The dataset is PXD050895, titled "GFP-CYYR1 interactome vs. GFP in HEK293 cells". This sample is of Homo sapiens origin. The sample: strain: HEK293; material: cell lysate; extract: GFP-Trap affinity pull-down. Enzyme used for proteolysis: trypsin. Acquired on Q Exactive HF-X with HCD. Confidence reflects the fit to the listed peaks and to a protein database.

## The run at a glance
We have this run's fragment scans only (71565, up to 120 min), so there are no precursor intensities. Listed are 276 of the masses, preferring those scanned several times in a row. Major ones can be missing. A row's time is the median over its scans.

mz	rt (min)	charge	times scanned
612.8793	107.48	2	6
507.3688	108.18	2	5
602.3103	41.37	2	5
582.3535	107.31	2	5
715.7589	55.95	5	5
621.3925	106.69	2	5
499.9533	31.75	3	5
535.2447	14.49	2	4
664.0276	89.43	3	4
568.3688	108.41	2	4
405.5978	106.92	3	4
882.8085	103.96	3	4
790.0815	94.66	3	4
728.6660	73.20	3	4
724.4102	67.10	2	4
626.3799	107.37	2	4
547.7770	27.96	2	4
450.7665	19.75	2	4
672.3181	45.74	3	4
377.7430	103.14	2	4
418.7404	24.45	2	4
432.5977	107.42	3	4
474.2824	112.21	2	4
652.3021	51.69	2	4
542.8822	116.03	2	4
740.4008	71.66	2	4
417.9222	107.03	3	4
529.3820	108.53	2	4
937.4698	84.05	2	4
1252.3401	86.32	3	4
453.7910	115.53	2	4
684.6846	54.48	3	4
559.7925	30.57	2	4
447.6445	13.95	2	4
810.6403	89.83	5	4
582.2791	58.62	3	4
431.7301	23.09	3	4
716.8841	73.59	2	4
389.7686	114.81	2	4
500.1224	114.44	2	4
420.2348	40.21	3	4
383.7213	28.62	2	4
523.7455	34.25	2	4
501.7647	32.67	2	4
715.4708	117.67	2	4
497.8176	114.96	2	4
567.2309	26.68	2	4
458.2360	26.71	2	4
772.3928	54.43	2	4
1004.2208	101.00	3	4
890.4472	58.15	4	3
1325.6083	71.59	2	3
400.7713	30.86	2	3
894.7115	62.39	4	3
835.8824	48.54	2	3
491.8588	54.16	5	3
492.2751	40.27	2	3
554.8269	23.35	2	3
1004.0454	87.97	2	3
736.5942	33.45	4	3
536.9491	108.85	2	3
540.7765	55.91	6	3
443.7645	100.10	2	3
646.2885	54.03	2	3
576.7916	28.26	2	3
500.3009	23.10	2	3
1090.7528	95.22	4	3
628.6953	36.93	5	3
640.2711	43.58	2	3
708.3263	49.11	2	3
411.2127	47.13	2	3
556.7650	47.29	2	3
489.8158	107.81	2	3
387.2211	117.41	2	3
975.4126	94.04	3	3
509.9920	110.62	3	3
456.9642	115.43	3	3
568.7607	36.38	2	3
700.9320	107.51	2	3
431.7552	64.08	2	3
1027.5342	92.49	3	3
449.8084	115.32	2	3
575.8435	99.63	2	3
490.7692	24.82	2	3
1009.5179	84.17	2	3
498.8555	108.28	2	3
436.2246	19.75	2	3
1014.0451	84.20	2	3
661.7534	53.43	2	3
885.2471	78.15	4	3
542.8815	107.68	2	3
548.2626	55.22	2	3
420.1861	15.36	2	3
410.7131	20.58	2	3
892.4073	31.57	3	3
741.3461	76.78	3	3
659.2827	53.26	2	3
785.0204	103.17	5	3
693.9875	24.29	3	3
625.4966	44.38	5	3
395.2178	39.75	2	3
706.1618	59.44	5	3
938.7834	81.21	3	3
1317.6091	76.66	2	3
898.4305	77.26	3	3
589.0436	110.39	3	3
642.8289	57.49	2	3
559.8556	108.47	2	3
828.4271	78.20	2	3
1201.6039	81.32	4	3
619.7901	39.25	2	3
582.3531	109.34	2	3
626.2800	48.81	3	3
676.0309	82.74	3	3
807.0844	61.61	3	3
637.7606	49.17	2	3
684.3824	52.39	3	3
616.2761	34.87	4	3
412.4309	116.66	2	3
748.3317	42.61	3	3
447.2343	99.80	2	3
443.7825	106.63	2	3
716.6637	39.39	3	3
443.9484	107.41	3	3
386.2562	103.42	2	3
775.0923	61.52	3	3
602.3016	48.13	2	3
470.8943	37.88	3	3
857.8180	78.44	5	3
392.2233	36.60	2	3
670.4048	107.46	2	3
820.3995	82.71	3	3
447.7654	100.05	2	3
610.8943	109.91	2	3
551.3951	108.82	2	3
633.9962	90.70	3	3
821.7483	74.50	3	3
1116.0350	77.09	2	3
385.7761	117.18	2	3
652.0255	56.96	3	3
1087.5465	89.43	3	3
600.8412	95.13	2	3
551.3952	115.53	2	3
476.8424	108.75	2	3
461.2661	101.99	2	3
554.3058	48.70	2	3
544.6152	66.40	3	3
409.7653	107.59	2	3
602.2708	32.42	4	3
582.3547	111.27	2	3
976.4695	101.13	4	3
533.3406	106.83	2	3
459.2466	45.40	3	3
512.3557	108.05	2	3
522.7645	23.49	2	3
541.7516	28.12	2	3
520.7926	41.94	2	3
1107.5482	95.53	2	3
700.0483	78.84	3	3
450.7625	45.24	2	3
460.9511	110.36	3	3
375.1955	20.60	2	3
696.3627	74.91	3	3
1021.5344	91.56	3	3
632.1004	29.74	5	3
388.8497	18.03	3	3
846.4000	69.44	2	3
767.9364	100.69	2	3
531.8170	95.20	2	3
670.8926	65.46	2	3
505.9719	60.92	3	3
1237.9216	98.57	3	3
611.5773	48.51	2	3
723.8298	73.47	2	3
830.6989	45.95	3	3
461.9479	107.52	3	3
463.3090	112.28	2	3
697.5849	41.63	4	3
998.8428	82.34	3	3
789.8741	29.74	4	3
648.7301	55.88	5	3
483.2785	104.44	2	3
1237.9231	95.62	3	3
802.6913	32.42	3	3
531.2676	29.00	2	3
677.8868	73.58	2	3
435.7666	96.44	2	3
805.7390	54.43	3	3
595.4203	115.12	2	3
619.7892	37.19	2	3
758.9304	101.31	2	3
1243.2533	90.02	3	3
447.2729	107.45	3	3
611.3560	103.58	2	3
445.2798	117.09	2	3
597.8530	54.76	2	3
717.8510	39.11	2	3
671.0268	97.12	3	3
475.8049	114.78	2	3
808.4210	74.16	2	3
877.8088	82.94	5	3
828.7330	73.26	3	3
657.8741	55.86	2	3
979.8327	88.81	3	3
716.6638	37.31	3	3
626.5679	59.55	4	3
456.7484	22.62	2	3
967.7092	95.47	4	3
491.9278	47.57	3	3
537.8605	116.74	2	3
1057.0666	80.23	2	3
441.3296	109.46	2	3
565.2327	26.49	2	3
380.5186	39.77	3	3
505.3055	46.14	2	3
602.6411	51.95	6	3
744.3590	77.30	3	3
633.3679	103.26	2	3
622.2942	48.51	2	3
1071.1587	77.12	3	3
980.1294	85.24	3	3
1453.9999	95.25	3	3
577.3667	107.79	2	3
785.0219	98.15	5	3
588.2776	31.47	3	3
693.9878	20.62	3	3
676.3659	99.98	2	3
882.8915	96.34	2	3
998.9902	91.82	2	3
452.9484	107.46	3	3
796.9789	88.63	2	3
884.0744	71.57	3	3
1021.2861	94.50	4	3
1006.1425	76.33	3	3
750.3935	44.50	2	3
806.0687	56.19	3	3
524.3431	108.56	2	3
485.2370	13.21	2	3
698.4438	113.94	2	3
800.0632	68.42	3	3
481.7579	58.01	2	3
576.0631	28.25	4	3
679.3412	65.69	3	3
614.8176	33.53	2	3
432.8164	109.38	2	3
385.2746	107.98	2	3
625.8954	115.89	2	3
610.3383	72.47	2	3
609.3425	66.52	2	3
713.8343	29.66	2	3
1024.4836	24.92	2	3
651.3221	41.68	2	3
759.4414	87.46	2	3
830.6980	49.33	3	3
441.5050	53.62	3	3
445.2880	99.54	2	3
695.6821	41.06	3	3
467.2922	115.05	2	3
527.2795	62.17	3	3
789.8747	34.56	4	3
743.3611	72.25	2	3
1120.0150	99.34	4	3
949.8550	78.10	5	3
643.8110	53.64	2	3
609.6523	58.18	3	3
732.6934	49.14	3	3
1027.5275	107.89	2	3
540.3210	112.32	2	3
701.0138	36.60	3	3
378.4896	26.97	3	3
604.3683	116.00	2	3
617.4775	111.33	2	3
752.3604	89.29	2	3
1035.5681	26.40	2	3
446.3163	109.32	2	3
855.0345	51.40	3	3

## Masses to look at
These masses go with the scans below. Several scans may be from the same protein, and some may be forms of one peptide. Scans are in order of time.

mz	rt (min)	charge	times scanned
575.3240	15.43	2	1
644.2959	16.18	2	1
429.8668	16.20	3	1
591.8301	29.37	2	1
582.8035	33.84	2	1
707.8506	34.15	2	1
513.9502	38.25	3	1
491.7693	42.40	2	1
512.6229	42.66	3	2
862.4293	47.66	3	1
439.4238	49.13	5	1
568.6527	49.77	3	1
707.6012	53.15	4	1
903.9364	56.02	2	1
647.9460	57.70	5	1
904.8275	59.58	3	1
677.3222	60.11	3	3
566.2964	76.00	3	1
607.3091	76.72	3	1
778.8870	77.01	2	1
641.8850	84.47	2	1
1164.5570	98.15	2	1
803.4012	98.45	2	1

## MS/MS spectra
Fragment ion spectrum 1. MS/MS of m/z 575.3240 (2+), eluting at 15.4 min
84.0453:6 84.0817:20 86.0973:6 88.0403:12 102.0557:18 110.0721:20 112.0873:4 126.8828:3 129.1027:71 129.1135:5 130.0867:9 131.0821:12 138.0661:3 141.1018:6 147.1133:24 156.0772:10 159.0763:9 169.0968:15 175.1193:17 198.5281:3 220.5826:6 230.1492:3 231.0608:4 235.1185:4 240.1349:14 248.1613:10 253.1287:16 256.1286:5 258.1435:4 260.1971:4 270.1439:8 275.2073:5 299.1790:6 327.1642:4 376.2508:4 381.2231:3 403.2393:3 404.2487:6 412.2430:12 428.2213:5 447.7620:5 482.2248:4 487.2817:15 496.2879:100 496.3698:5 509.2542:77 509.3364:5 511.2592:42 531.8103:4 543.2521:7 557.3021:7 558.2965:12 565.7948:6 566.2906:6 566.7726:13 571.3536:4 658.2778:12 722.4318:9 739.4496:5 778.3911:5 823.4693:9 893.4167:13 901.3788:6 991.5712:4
Peptide: SAPATGGVKKPH [99%]
Fragment ions:
Imm-K-NH3: 84.0817
Imm-H: 110.0721
a2: 131.0821
y1-H2O: 138.0661
y1: 156.0772
b2: 159.0763
y2-H2O: 235.1185
int(APA): 240.1349
y2: 253.1287
b3: 256.1286
int(PAT): 270.1439
b4: 327.1642
y3: 381.2231
y8-H2O^2+: 403.2393
y8^2+: 412.2430
b5: 428.2213
y9^2+: 447.7620
y10-H2O^2+: 487.2817
y10^2+: 496.2879
y11^2+: 531.8103
y7: 722.4318
y8: 823.4693
y10: 991.5712

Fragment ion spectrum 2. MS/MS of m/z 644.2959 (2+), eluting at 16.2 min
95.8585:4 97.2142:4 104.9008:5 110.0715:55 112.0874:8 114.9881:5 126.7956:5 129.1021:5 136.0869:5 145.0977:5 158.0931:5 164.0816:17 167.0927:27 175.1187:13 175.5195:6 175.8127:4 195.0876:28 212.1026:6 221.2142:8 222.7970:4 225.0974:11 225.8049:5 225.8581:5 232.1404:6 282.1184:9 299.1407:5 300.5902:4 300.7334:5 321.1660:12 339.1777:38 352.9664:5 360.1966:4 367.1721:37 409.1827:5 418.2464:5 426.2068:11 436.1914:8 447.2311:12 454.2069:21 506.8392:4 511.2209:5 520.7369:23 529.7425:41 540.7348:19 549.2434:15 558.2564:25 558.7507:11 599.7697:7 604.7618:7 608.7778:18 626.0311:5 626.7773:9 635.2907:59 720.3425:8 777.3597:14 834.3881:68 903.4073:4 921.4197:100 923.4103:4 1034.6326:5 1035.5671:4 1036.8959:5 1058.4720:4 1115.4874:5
Peptide: ATGHSGGGCISQGR [99%]
Fragment ions:
Imm-H: 110.0715
Imm-R-NH3: 112.0874
a2: 145.0977
y1-NH3: 158.0931
int(GH-CO): 167.0927
y1: 175.1187
int(GH): 195.0876
b3-H2O: 212.1026
int(HS): 225.0974
y2: 232.1404
int(GHS): 282.1184
a4: 339.1777
y3: 360.1966
b4: 367.1721
y9-NH3^2+: 409.1827
a5: 426.2068
b5-H2O: 436.1914
y4: 447.2311
b5: 454.2069
b6: 511.2209
y11-H2O^2+: 520.7369
y11^2+: 529.7425
y12-H2O^2+: 549.2434
y12^2+: 558.2564
y13-H2O^2+: 599.7697
y13^2+: 608.7778
parent-H2O^2+: 635.2907
y7: 720.3425
y8: 777.3597
y9: 834.3881
y10-H2O: 903.4073
y10: 921.4197
y11: 1058.4720
y12: 1115.4874

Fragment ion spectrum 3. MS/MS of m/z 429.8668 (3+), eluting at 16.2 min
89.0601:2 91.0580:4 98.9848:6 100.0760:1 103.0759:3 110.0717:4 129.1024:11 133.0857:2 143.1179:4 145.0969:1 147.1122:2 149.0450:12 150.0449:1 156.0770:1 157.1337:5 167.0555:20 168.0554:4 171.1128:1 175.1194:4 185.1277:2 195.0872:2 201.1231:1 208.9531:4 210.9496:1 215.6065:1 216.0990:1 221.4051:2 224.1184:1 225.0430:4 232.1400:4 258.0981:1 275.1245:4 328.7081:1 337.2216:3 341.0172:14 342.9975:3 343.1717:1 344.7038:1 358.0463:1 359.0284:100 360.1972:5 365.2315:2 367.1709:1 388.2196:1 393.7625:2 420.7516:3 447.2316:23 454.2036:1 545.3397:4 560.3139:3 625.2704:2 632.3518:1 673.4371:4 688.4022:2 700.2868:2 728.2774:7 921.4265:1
Same neutral mass as scan 2, at another charge and at about the same time. Shared peaks include that scan's b4, b5, y1, y2, y3, y4 and y10.
Peptide: ATGHSGGGCISQGR [99%]
Fragment ions:
Imm-H: 110.0717
a2: 145.0969
y1: 175.1194
y4-NH3^2+: 215.6065
y4^2+: 224.1184
y2: 232.1400
y3-NH3: 343.1717
y3: 360.1972
b4: 367.1709
y4: 447.2316
b5: 454.2036
y5: 560.3139
b8: 625.2704
a9: 700.2868
b9: 728.2774
y10: 921.4265

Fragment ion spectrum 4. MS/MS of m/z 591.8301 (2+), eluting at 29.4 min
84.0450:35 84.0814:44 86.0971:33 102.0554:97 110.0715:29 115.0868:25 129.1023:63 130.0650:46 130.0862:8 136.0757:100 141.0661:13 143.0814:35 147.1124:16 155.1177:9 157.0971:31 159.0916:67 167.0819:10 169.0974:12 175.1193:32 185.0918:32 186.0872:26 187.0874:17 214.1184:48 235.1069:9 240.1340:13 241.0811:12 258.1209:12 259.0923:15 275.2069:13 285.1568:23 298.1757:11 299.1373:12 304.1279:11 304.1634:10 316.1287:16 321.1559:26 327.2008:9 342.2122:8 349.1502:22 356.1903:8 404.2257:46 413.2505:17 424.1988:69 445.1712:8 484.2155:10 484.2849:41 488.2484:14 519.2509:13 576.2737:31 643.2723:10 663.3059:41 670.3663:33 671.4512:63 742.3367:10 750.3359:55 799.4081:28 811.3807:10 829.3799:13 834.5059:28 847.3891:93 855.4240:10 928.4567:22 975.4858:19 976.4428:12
Peptide: GGAYYPVTVKK [99%]
Fragment ions:
Imm-K-NH3: 84.0814
y1-H2O: 129.1023
y1-NH3: 130.0862
Imm-Y: 136.0757
y1: 147.1124
b3: 186.0872
y2: 275.2069
a4: 321.1559
b4: 349.1502
y7: 834.5059

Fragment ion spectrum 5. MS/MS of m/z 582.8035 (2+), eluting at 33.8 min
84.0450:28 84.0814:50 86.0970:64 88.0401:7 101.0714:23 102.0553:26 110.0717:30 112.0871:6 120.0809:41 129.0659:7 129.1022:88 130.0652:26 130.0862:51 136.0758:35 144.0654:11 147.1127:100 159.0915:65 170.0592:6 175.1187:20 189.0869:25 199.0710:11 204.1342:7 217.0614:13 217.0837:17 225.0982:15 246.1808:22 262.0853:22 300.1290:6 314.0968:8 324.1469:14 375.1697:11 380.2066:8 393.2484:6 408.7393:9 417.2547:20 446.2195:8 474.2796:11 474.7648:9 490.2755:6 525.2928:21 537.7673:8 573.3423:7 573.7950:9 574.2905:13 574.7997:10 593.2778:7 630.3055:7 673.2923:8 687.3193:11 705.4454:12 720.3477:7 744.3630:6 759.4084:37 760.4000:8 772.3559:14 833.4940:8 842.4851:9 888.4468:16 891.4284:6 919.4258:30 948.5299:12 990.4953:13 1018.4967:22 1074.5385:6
Peptide: DTDQGRVFVK [99%]
Fragment ions:
Imm-Q-NH3: 84.0450
Imm-K-NH3: 84.0814
a1: 88.0401
Imm-Q: 101.0714
Imm-R-NH3: 112.0871
Imm-F: 120.0809
y1-H2O: 129.1022
y1-NH3: 130.0862
y1: 147.1127
a2: 189.0869
b2-H2O: 199.0710
b2: 217.0837
y2: 246.1808
b3-H2O: 314.0968
y3: 393.2484
y7-NH3^2+: 408.7393
y7^2+: 417.2547
y8^2+: 474.7648
y9^2+: 525.2928
parent-H2O^2+: 573.7950
parent-NH3^2+: 574.2905
b6: 673.2923
y6: 705.4454
a7: 744.3630
b7: 772.3559
y7: 833.4940
a8: 891.4284
b8: 919.4258
y8: 948.5299
a9: 990.4953
b9: 1018.4967

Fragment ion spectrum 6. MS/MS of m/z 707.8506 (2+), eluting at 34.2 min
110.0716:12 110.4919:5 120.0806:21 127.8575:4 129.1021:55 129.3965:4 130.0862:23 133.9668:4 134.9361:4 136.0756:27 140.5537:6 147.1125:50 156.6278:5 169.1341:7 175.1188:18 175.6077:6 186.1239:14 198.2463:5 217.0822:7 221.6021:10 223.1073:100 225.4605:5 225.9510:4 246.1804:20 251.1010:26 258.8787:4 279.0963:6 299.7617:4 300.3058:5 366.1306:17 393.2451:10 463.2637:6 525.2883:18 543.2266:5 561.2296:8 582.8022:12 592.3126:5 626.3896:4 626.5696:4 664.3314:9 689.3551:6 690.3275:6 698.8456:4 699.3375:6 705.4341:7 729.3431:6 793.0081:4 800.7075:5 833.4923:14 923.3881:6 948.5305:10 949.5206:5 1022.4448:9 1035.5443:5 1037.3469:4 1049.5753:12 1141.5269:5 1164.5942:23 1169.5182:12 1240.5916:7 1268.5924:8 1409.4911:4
Against scan 5, this peptide measures about 250.09 Da heavier. Shared peaks include that scan's y1, y2, y3, y6, y7, y8 and y9^2+. Shifted by that mass: scan 5's b6 to 923.3881 (b8 here), b7 to 1022.4448 (b9 here), b8 to 1169.5182 (b10 here), b9 to 1268.5924 (b11 here).
Peptide: SYDTDQGRVFVK [99%]
Fragment ions:
Imm-F: 120.0806
y1-H2O: 129.1021
y1-NH3: 130.0862
Imm-Y: 136.0756
y1: 147.1125
int(DT): 217.0822
a2: 223.1073
y2: 246.1804
b2: 251.1010
int(YD): 279.0963
b3: 366.1306
y3: 393.2451
y9^2+: 525.2883
y10^2+: 582.8022
y11^2+: 664.3314
parent-H2O^2+: 698.8456
parent-NH3^2+: 699.3375
y6: 705.4341
y7: 833.4923
b8: 923.3881
y8: 948.5305
b9: 1022.4448
y9: 1049.5753
a10: 1141.5269
y10: 1164.5942
b10: 1169.5182
a11: 1240.5916
b11: 1268.5924

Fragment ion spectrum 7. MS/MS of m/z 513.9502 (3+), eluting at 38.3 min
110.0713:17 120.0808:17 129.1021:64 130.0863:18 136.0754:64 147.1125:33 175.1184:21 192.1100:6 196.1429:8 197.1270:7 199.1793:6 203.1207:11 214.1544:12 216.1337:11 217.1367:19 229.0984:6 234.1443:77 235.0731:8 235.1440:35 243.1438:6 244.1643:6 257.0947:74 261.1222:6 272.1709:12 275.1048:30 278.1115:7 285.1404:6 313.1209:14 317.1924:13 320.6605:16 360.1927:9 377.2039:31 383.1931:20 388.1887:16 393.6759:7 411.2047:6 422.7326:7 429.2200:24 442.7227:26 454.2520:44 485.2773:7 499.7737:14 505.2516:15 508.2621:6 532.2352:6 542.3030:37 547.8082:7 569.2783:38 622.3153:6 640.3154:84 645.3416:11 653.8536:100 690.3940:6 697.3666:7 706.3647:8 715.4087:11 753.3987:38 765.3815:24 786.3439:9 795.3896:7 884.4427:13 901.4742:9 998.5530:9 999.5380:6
Peptide: RNGTLPWLRPDSK [99%]
Fragment ions:
y1-H2O: 129.1021
y1-NH3: 130.0863
y1: 147.1125
y2-H2O: 216.1337
y2: 234.1443
b4-H2O: 411.2047
b4: 429.2200
y8^2+: 499.7737
b5: 542.3030
b9^2+: 547.8082
b11-NH3^2+: 645.3416
b11^2+: 653.8536
b12^2+: 697.3666
y6: 715.4087

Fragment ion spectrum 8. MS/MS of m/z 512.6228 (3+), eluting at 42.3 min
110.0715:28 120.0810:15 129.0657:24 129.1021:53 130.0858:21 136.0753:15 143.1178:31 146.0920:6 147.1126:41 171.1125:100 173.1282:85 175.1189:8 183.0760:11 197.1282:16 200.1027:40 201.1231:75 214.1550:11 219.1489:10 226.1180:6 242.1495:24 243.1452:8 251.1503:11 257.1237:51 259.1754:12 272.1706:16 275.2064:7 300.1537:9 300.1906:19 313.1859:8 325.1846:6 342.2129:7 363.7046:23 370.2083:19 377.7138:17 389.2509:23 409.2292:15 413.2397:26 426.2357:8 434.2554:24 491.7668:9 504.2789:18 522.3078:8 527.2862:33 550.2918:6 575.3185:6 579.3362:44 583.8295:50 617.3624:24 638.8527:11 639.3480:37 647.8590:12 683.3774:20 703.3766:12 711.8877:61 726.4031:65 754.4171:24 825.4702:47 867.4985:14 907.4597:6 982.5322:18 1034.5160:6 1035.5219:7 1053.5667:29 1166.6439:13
Peptide: LGAQLADLHLDNKK [99%]
Fragment ions:
Imm-H: 110.0715
int(GA): 129.0657
y1-H2O: 129.1021
y1-NH3: 130.0858
a2: 143.1178
y1: 147.1126
b2: 171.1125
int(AQ): 200.1027
a3: 214.1550
b3: 242.1495
int(NK): 243.1452
int(LH): 251.1503
int(GAQ): 257.1237
y2: 275.2064
int(LAD): 300.1537
int(AQL): 313.1859
a4: 342.2129
b4: 370.2083
y6^2+: 377.7138
y3: 389.2509
int(LADL): 413.2397
y7^2+: 434.2554
y8^2+: 491.7668
y4: 504.2789
y9^2+: 527.2862
y10-NH3^2+: 575.3185
y10^2+: 583.8295
y5: 617.3624
y11-H2O^2+: 638.8527
y11-NH3^2+: 639.3480
y11^2+: 647.8590
y12^2+: 683.3774
y13-NH3^2+: 703.3766
y13^2+: 711.8877
y6: 754.4171
y7: 867.4985
y8: 982.5322
y9: 1053.5667
y10: 1166.6439
Probably co-isolated: SIVFGIHPR (2+), giving y1 175.1189, b2 201.1231, y2 272.1706, b3 300.1906, y3 409.2292, y5 579.3362, y6 726.4031, y7 825.4702

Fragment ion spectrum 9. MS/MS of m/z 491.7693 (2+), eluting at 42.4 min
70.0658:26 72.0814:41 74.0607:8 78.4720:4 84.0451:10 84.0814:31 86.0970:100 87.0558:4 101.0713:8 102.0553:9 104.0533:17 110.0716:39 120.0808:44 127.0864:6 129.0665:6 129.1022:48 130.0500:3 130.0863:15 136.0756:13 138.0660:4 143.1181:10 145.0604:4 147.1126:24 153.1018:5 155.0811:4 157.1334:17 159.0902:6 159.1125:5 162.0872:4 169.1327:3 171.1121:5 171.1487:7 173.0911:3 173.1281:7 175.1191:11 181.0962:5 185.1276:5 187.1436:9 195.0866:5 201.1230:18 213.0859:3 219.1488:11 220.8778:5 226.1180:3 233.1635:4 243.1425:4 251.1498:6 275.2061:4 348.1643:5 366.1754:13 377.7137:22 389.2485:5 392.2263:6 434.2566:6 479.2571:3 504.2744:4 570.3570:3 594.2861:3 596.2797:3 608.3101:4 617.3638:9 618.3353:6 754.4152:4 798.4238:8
Compared with scan 8, this peptide measures about 553.32 Da lighter. Shared peaks include scan 8's y1, y2, y3, y4, y5, y6, y6^2+ and y7^2+.
Peptide: DLHLDNKK [99%]
Fragment ions:
Imm-K-NH3: 84.0814
Imm-L/I: 86.0970
Imm-N: 87.0558
Imm-H: 110.0716
y1-H2O: 129.1022
y1-NH3: 130.0863
y1: 147.1126
a2: 201.1230
y2: 275.2061
b3-H2O: 348.1643
b3: 366.1754
y6^2+: 377.7137
y3: 389.2485
y7^2+: 434.2566
b4: 479.2571
y4: 504.2744
b5: 594.2861
y5: 617.3638
y6: 754.4152

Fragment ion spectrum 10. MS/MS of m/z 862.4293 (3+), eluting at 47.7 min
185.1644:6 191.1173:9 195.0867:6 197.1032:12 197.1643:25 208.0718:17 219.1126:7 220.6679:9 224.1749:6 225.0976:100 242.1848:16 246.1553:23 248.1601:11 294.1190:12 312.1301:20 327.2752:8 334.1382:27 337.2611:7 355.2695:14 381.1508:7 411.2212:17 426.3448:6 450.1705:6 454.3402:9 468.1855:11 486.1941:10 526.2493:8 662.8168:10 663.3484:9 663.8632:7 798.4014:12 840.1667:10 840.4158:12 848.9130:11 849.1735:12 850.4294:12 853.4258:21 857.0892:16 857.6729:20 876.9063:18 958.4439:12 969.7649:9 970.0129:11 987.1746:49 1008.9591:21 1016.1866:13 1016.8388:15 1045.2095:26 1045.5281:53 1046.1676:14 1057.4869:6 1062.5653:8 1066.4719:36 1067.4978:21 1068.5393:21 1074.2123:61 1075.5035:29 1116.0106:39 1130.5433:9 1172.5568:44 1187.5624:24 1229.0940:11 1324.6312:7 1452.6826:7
Peptide: KIIVDTYGGWGAHGGGAFSGKDYTK [99%]
Fragment ions:
b2-H2O: 224.1749
b2: 242.1848
y2: 248.1601
a3: 327.2752
b3-H2O: 337.2611
b3: 355.2695
y3: 411.2212
a4: 426.3448
b4: 454.3402
y4: 526.2493
y13^2+: 662.8168
y7: 798.4014
y18^2+: 876.9063
y19^2+: 958.4439
y20^2+: 1008.9591
y21^2+: 1066.4719
y22^2+: 1116.0106
y11: 1130.5433
y23^2+: 1172.5568
y12: 1187.5624
y24^2+: 1229.0940
y13: 1324.6312
y15: 1452.6826

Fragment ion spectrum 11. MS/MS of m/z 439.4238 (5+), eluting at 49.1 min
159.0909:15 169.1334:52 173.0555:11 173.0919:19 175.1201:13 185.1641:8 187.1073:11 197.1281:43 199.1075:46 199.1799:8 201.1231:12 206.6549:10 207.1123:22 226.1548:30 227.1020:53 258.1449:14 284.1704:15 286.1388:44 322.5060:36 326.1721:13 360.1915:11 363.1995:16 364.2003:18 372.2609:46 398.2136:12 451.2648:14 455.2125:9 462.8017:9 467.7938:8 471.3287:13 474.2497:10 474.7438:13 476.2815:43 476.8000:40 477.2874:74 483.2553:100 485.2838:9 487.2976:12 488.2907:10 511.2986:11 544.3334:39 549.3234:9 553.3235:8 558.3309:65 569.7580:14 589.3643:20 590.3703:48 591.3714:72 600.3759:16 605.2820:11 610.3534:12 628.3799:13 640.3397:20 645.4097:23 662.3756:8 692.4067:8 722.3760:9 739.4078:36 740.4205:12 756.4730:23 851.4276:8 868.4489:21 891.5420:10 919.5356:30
Peptide: TAAYGHFGRDSFPWEVPKK [60%]
Fragment ions:
Imm-W: 159.0909
b2: 173.0919
y3: 372.2609
y4: 471.3287
y5: 600.3759
Probably co-isolated: LRGISTKPVYIPEVELNHK (5+), giving y2 284.1704, y3 398.2136, y4 511.2986, b6 628.3799, y5 640.3397, y6 739.4078, b7 756.4730, y7 868.4489

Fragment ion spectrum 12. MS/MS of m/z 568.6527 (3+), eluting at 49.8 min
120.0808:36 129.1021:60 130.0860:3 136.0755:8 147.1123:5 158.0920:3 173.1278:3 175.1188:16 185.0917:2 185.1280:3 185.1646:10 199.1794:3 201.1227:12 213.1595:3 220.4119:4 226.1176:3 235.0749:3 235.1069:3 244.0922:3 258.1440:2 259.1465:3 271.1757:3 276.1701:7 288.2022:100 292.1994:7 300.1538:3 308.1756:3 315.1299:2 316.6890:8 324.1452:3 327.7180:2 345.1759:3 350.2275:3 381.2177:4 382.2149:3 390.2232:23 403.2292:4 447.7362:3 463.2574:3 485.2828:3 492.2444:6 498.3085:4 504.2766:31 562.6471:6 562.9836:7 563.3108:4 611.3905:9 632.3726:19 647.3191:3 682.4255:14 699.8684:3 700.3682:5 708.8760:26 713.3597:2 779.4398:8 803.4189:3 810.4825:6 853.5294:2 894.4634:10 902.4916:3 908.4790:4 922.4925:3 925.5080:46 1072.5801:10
Peptide: LVREIAQDFKTDLR [99%]
Fragment ions:
Imm-F: 120.0808
y1-NH3: 158.0920
y1: 175.1188
int(IA): 185.1280
a2: 185.1646
b2: 213.1595
int(QD): 244.0922
y2-NH3: 271.1757
int(FK): 276.1701
y2: 288.2022
y5-NH3^2+: 308.1756
int(AQD): 315.1299
y5^2+: 316.6890
int(KTD): 345.1759
y6-H2O^2+: 381.2177
y6^2+: 390.2232
y3: 403.2292
y7^2+: 447.7362
b8^2+: 463.2574
int(DFKT): 492.2444
y4: 504.2766
parent-H2O^3+: 562.6471
parent-H2O^3+ iso1: 562.9836
b5: 611.3905
y5: 632.3726
b6: 682.4255
b12-H2O^2+: 699.8684
b12-NH3^2+: 700.3682
b12^2+: 708.8760
y6: 779.4398
b7: 810.4825
y7: 894.4634
b8-NH3: 908.4790
b8: 925.5080
b9: 1072.5801

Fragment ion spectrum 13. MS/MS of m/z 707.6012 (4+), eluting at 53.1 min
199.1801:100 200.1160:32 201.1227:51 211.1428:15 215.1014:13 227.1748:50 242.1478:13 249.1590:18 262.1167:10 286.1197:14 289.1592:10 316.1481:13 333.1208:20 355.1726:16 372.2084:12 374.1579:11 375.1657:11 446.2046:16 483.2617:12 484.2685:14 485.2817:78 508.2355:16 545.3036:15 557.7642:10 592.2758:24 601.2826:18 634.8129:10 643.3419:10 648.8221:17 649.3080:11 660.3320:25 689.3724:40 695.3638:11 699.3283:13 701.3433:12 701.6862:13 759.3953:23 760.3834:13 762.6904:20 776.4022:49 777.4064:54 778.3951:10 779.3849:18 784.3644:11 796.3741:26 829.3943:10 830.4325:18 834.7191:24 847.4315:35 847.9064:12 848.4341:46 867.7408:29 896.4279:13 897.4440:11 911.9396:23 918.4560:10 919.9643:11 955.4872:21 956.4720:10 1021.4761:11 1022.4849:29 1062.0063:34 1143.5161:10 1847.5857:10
Peptide: IIVDTYGGWGAHGGGAFSGKDYTKVDR [90%]
Fragment ions:
a2: 199.1801
b2: 227.1748
int(VDT): 316.1481
int(KDYT): 508.2355
y22^3+: 762.6904
y15^2+: 779.3849
y23^3+: 796.3741
y24^3+: 834.7191
y16^2+: 847.9064
y25^3+: 867.7408
y18^2+: 911.9396
y21^2+: 1062.0063
y22^2+: 1143.5161
Probably co-isolated: YILKQQQEEAEKPLQVAAVDSSVPR (4+), giving y5 545.3036, y6 660.3320, y7 759.3953, y8 830.4325

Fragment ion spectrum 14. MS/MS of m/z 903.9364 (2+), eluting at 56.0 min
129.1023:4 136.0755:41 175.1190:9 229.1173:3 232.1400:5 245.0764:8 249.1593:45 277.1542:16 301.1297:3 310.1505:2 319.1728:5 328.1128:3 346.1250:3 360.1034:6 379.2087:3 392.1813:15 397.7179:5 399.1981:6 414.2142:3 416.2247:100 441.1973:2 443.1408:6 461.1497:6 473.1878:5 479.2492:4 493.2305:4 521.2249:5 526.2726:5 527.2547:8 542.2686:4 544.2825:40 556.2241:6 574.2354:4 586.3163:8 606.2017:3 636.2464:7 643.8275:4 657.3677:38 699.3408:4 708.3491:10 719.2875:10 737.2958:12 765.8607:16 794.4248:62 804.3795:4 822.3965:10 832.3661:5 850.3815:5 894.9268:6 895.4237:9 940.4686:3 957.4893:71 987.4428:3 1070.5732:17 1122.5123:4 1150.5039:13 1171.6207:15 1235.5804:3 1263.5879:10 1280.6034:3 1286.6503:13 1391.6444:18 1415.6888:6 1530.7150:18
Peptide: YLDEDTIYHLQPSGR [99%]
Fragment ions:
Imm-Y: 136.0755
y1: 175.1190
int(LD): 229.1173
y2: 232.1400
int(DE): 245.0764
a2: 249.1593
b2: 277.1542
int(YH): 301.1297
y3: 319.1728
int(EDT-H2O): 328.1128
int(EDT): 346.1250
int(DED): 360.1034
int(HLQ): 379.2087
b3: 392.1813
y7^2+: 397.7179
y4-NH3: 399.1981
int(IYH): 414.2142
y4: 416.2247
int(DEDT): 461.1497
int(LDED): 473.1878
y8^2+: 479.2492
a4: 493.2305
b4: 521.2249
y5-H2O: 526.2726
y5-NH3: 527.2547
int(YHLQ): 542.2686
y5: 544.2825
y10^2+: 586.3163
b5: 636.2464
y11^2+: 643.8275
y6: 657.3677
y12-H2O^2+: 699.3408
y12^2+: 708.3491
b6-H2O: 719.2875
b6: 737.2958
y13^2+: 765.8607
y7: 794.4248
y14^2+: 822.3965
b7-H2O: 832.3661
b7: 850.3815
parent-H2O^2+: 894.9268
parent-NH3^2+: 895.4237
y8-NH3: 940.4686
y8: 957.4893
y9: 1070.5732
a9: 1122.5123
b9: 1150.5039
y10: 1171.6207
b10: 1263.5879
y11: 1286.6503
b11: 1391.6444
y12: 1415.6888
y13: 1530.7150

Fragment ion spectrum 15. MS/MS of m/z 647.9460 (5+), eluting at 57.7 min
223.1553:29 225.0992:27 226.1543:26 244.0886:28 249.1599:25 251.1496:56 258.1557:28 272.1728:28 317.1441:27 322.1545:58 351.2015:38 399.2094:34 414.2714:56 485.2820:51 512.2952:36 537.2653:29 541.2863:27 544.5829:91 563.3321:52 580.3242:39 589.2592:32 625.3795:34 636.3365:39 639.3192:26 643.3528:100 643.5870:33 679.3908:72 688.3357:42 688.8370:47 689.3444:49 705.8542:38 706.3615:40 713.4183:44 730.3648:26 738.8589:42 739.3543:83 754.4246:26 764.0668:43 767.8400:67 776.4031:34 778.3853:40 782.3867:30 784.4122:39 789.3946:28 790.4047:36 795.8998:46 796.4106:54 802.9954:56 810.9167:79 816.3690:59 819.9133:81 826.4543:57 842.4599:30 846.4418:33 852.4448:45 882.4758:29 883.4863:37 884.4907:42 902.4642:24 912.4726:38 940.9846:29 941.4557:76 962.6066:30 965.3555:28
Peptide: TNTVKVPKPIKVLDAPGGGSVLVMEHMDM[+15.9949]R [45%]; TNTVKVPKPIKVLDAPGGGSVLVM[+15.9949]EHMDMR [10%]; TNTVKVPKPIKVLDAPGGGSVLVMEHM[+15.9949]DMR [5%]
The fragments leave the site open.
Fragment ions, assuming the first:
y2-CH4SO: 258.1557
b3: 317.1441
y2: 322.1545
y15^3+: 544.5829
y9^2+: 589.2592
y14^2+: 767.8400
b15^2+: 802.9954
y15^2+: 816.3690
y7: 965.3555
Probably co-isolated: GLQKEEVVLLTHGDSVDKVADGFK (4+), giving y3 351.2015, y5 537.2653, y6 636.3365, b7 784.4122, b8 883.4863

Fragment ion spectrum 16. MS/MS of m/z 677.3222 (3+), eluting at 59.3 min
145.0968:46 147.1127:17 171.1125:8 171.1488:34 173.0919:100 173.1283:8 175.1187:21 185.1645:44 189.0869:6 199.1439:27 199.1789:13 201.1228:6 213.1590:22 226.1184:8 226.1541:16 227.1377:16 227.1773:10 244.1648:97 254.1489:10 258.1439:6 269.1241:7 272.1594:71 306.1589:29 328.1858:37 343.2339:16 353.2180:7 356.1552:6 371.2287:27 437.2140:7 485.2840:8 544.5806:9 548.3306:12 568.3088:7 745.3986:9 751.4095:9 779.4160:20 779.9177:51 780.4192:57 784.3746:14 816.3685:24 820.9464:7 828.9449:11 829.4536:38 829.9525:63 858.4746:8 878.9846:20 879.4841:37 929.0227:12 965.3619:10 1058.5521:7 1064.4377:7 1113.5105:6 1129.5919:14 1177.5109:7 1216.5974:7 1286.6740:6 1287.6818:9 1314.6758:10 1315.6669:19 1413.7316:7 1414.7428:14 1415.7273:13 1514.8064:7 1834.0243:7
Peptide: VLDAPGGGSVLVM[+15.9949]EHMDMR [60%]; VLDAPGGGSVLVMEHM[+15.9949]DMR [30%]
The fragments leave the site open.
Fragment ions, assuming the first:
y1: 175.1187
a2: 185.1645
b2: 213.1590
y2: 306.1589
b3: 328.1858
y15-CH4SO^2+: 784.3746
y15^2+: 816.3685
y7: 965.3619
y8: 1064.4377
y9-CH4SO: 1113.5105
y9: 1177.5109

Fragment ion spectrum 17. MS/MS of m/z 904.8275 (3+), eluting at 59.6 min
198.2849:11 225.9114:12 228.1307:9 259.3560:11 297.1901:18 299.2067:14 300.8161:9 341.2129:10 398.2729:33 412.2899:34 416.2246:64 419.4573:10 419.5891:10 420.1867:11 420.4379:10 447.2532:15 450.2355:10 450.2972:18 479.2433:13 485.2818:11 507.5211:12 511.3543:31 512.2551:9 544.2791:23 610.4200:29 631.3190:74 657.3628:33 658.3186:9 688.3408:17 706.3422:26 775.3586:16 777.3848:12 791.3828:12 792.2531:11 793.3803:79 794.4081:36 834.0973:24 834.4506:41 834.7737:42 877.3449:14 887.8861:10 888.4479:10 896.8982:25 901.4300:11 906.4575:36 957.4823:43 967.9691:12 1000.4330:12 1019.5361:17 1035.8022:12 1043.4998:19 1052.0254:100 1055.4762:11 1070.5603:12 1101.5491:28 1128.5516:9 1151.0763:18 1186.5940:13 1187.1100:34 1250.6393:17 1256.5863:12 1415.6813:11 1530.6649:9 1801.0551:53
Relative to scan 14, this peptide measures about 905.60 Da heavier. The peaks in common include that scan's y4, y5, y6, y7, y8, y8^2+, y9 and y12.
Peptide: VIKAVVPAKYLDEDTIYHLQPSGR [99%]
Fragment ions:
int(PAK): 297.1901
int(KAV): 299.2067
int(KAVV): 398.2729
b4: 412.2899
y4: 416.2246
y8^2+: 479.2433
b5: 511.3543
y5: 544.2791
b6: 610.4200
y6: 657.3628
y7-NH3: 777.3848
y7: 794.4081
y22^3+: 834.0973
y8: 957.4823
y16^2+: 967.9691
b18-H2O^2+: 1019.5361
y18-NH3^2+: 1043.4998
y18^2+: 1052.0254
y9: 1070.5603
y19^2+: 1101.5491
y20^2+: 1151.0763
y21^2+: 1186.5940
y22^2+: 1250.6393
y12: 1415.6813

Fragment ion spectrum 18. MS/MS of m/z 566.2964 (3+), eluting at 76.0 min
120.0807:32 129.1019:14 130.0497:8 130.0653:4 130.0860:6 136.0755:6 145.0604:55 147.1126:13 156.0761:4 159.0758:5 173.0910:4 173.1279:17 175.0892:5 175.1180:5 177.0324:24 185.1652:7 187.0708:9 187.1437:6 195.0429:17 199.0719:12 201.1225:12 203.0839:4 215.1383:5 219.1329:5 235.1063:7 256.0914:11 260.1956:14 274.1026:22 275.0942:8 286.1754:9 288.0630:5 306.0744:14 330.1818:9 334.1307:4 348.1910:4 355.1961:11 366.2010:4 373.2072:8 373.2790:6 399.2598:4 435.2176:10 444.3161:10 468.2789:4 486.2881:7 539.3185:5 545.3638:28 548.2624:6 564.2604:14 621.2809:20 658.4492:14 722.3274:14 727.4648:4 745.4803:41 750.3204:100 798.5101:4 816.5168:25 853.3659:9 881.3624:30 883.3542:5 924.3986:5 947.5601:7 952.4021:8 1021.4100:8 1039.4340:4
Peptide: RMFEGEMASLTAILK [99%]
Fragment ions:
Imm-F: 120.0807
y1-H2O: 129.1019
y1-NH3: 130.0860
y1: 147.1126
int(AS): 159.0758
int(TA): 173.0910
int(SL-CO): 173.1279
int(MA-CO): 175.0892
int(EG): 187.0708
y3^2+: 187.1437
int(SL): 201.1225
int(MA): 203.0839
int(LT): 215.1383
y2: 260.1956
int(LTA): 286.1754
int(ASLT): 373.2072
y3: 373.2790
int(LTAI): 399.2598
b3: 435.2176
y4: 444.3161
y5: 545.3638
b4: 564.2604
b5: 621.2809
y6: 658.4492
a6: 722.3274
y7-H2O: 727.4648
y7: 745.4803
b6: 750.3204
y8-H2O: 798.5101
y8: 816.5168
a7: 853.3659
b7: 881.3624
a8: 924.3986
y9: 947.5601
b8: 952.4021
b9-H2O: 1021.4100
b9: 1039.4340

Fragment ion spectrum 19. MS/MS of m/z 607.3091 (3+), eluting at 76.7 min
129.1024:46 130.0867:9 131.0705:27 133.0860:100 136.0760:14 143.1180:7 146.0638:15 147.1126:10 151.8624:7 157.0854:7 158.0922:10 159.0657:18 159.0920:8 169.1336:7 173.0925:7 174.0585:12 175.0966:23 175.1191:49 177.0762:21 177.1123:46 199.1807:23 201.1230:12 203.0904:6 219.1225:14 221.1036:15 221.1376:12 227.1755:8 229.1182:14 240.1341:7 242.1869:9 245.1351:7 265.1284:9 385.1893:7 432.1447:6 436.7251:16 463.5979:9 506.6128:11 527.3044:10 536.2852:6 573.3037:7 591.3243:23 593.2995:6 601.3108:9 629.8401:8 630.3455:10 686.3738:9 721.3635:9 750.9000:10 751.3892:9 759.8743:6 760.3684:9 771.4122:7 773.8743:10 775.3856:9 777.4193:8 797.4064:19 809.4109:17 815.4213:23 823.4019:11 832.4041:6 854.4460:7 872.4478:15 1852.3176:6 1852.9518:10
Peptide: [+42.0106]-MEELLRRELGCSSVR [90%]
Fragment ions:
a1: 146.0638
y1-NH3: 158.0922
b1: 174.0585
y1: 175.1191
b3: 432.1447
y12^3+: 463.5979
y13^3+: 506.6128
y10-NH3^2+: 573.3037
parent-H2O^3+: 601.3108
y11-NH3^2+: 629.8401
y11-NH3^2+ iso1: 630.3455
y12-NH3^2+: 686.3738
y7: 721.3635
y13-NH3^2+: 750.9000
b13^2+: 773.8743
y14-NH3^2+: 815.4213
b14^2+: 823.4019
y8-H2O: 832.4041

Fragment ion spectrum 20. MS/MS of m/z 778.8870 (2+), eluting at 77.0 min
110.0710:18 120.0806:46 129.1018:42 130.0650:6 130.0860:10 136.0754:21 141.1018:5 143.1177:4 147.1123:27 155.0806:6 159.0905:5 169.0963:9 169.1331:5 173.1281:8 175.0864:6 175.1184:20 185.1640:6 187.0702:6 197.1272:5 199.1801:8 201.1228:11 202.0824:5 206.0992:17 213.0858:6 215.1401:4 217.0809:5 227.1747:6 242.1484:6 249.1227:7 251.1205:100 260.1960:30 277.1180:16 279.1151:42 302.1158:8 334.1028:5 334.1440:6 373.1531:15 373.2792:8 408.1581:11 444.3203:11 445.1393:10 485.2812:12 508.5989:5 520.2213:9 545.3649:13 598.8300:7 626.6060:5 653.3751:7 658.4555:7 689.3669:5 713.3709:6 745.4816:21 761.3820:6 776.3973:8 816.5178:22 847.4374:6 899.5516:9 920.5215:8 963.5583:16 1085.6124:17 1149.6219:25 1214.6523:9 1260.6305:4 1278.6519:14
Compared with scan 18, this peptide measures about 140.11 Da lighter. The peaks in common include scan 18's y1, y2, y3, y4, y5, y6, y7 and y8.
Peptide: MFEGEM[+15.9949]ASLTAILK [99%]
Fragment ions:
Imm-F: 120.0806
y1-H2O: 129.1018
y1-NH3: 130.0860
y1: 147.1123
int(SL-CO): 173.1281
int(EG): 187.0702
int(LT-H2O): 197.1272
int(IL-CO): 199.1801
int(SL): 201.1228
int(LT): 215.1401
int(IL): 227.1747
int(FE-CO): 249.1227
a2: 251.1205
y2: 260.1960
int(FE): 277.1180
b2: 279.1151
y3: 373.2792
b3: 408.1581
y4: 444.3203
y5: 545.3649
y6: 658.4555
y13^2+: 713.3709
y7: 745.4816
y8: 816.5178
y9-CH4SO: 899.5516
y9: 963.5583
y11-CH4SO: 1085.6124
y11: 1149.6219
y12-H2O: 1260.6305
y12: 1278.6519

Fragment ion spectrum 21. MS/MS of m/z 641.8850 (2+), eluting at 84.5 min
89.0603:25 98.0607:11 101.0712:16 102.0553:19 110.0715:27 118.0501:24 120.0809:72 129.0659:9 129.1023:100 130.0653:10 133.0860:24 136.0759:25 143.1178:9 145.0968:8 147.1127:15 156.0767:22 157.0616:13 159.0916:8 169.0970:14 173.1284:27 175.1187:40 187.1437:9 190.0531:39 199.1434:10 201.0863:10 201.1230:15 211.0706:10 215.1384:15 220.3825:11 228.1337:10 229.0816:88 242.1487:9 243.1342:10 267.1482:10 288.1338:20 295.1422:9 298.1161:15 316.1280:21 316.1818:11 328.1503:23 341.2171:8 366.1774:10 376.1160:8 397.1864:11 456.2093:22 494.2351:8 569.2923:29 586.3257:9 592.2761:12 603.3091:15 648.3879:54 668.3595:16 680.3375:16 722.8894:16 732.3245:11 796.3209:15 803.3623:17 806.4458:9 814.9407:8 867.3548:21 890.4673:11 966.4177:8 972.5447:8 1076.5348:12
Peptide: not identified

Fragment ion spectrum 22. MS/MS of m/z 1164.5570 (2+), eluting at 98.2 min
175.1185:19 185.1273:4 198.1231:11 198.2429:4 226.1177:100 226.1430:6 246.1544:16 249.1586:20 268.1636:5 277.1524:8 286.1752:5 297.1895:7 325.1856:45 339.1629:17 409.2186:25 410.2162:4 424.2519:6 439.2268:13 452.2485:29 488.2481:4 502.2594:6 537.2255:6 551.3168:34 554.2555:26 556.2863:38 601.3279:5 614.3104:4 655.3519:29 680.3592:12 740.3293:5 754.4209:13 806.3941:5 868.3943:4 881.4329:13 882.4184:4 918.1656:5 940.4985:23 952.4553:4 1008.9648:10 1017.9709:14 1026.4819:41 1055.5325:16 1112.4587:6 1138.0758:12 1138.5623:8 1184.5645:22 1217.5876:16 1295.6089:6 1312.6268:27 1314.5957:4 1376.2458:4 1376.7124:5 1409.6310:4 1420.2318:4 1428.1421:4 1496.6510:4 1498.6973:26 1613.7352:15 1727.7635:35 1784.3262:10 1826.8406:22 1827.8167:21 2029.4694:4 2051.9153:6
Peptide: YLPQVNDWQEDWVVFYAR [99%]
Fragment ions:
y1: 175.1185
int(PQ-CO): 198.1231
int(PQ): 226.1177
y2: 246.1544
a2: 249.1586
b2: 277.1524
int(PQV): 325.1856
y3: 409.2186
int(PQVN): 439.2268
b4: 502.2594
int(PQVND): 554.2555
y4: 556.2863
b5: 601.3279
y5: 655.3519
int(PQVNDW): 740.3293
y6: 754.4209
y7: 940.4985
y16-NH3^2+: 1017.9709
y16^2+: 1026.4819
y8: 1055.5325
y9: 1184.5645
y10-NH3: 1295.6089
y10: 1312.6268
y11: 1498.6973
y12: 1613.7352
y13: 1727.7635
y14: 1826.8406
y16: 2051.9153

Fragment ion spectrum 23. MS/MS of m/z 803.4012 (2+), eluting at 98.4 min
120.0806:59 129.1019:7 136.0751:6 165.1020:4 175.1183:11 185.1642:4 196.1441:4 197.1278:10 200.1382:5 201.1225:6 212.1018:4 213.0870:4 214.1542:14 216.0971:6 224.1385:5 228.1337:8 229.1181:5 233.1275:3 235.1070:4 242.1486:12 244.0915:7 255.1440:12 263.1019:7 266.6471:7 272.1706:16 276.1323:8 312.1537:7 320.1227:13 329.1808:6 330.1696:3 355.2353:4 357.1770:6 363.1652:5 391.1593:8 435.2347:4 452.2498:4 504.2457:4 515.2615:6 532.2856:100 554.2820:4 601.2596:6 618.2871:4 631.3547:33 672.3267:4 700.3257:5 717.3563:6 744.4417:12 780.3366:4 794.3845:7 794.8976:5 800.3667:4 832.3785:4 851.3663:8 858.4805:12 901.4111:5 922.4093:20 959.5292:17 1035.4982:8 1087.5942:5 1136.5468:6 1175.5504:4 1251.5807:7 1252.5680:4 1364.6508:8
Peptide: QLLDTIAACEEMLR [99%]
Fragment ions:
y1: 175.1183
a2: 214.1542
b2-H2O: 224.1385
b2: 242.1486
b3: 355.2353
b4-H2O: 452.2498
b5-NH3: 554.2820
y6: 780.3366
parent-H2O^2+: 794.3845
parent-NH3^2+: 794.8976
y7: 851.3663
y8: 922.4093
y9: 1035.4982
y10: 1136.5468
y11: 1251.5807
y12: 1364.6508
Probably co-isolated: FDGALNVDLTEFQTNLVPYPR (3+), giving b2 263.1019, y2 272.1706, b3 320.1227, b4 391.1593, y3 435.2347, b5 504.2457, y4 532.2856, b6 618.2871, y5 631.3547, b7 717.3563, y6 744.4417, b8 832.3785, y7 858.4805, y8 959.5292, y9 1087.5942, b11 1175.5504

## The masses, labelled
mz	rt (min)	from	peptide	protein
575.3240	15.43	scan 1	SAPATGGVKKPH	H3C1 (or a close relative)
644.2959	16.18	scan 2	ATGHSGGGCISQGR	FN3KRP
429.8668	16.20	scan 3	ATGHSGGGCISQGR	FN3KRP
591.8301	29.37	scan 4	GGAYYPVTVKK	MCCC2
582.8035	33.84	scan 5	DTDQGRVFVK	FN3KRP
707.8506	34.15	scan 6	SYDTDQGRVFVK	FN3KRP
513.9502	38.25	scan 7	RNGTLPWLRPDSK	MAT2A
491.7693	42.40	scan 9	DLHLDNKK	FN3KRP
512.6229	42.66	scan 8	LGAQLADLHLDNKK	FN3KRP
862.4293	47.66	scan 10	KIIVDTYGGWGAHGGGAFSGKDYTK	MAT2A (or a close relative)
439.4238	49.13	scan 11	TAAYGHFGRDSFPWEVPKK (uncertain)	MAT2A, if the peptide is right
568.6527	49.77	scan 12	LVREIAQDFKTDLR	H3C1 (or a close relative)
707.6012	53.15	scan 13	IIVDTYGGWGAHGGGAFSGKDYTKVDR	MAT2A (or a close relative)
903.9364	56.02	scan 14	YLDEDTIYHLQPSGR	MAT2A
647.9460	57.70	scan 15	TNTVKVPKPIKVLDAPGGGSVLVMEHMDM[+15.9949]R (only a guess)	FN3KRP, if the peptide is right
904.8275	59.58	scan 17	VIKAVVPAKYLDEDTIYHLQPSGR	MAT2A
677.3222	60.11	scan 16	VLDAPGGGSVLVM[+15.9949]EHMDMR (site uncertain)	FN3KRP
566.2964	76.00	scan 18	RMFEGEMASLTAILK	FN3KRP
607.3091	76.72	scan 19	[+42.0106]-MEELLRRELGCSSVR	FN3KRP
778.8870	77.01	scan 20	MFEGEM[+15.9949]ASLTAILK	FN3KRP
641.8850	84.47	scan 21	unassigned	-
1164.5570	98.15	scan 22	YLPQVNDWQEDWVVFYAR	FN3KRP
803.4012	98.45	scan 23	QLLDTIAACEEMLR	C1orf122

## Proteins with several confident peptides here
- Scans 1 and 12: 2 peptides of Histone H3.1 (H3C1, P68431). These scans cover residues 29-40 and 71-84 of its 136 residues. Each could also come from a close relative.
- Scans 2, 3, 5, 6, 8, 9, 16, 18, 19, 20 and 22: 10 peptides of Ketosamine-3-kinase (FN3KRP, Q9HA64). These scans cover residues 1-41, 50-64, 76-94, 103-116 and 153-170 of its 309 residues. Scan 15 may belong here too.
- Scans 7, 10, 13, 14 and 17: 5 peptides of S-adenosylmethionine synthase isoform type-2 (MAT2A, P31153). These scans cover residues 169-181, 226-249 and 265-292 of its 395 residues. 2 of the peptides could also come from a close relative. Scan 11 may belong here too.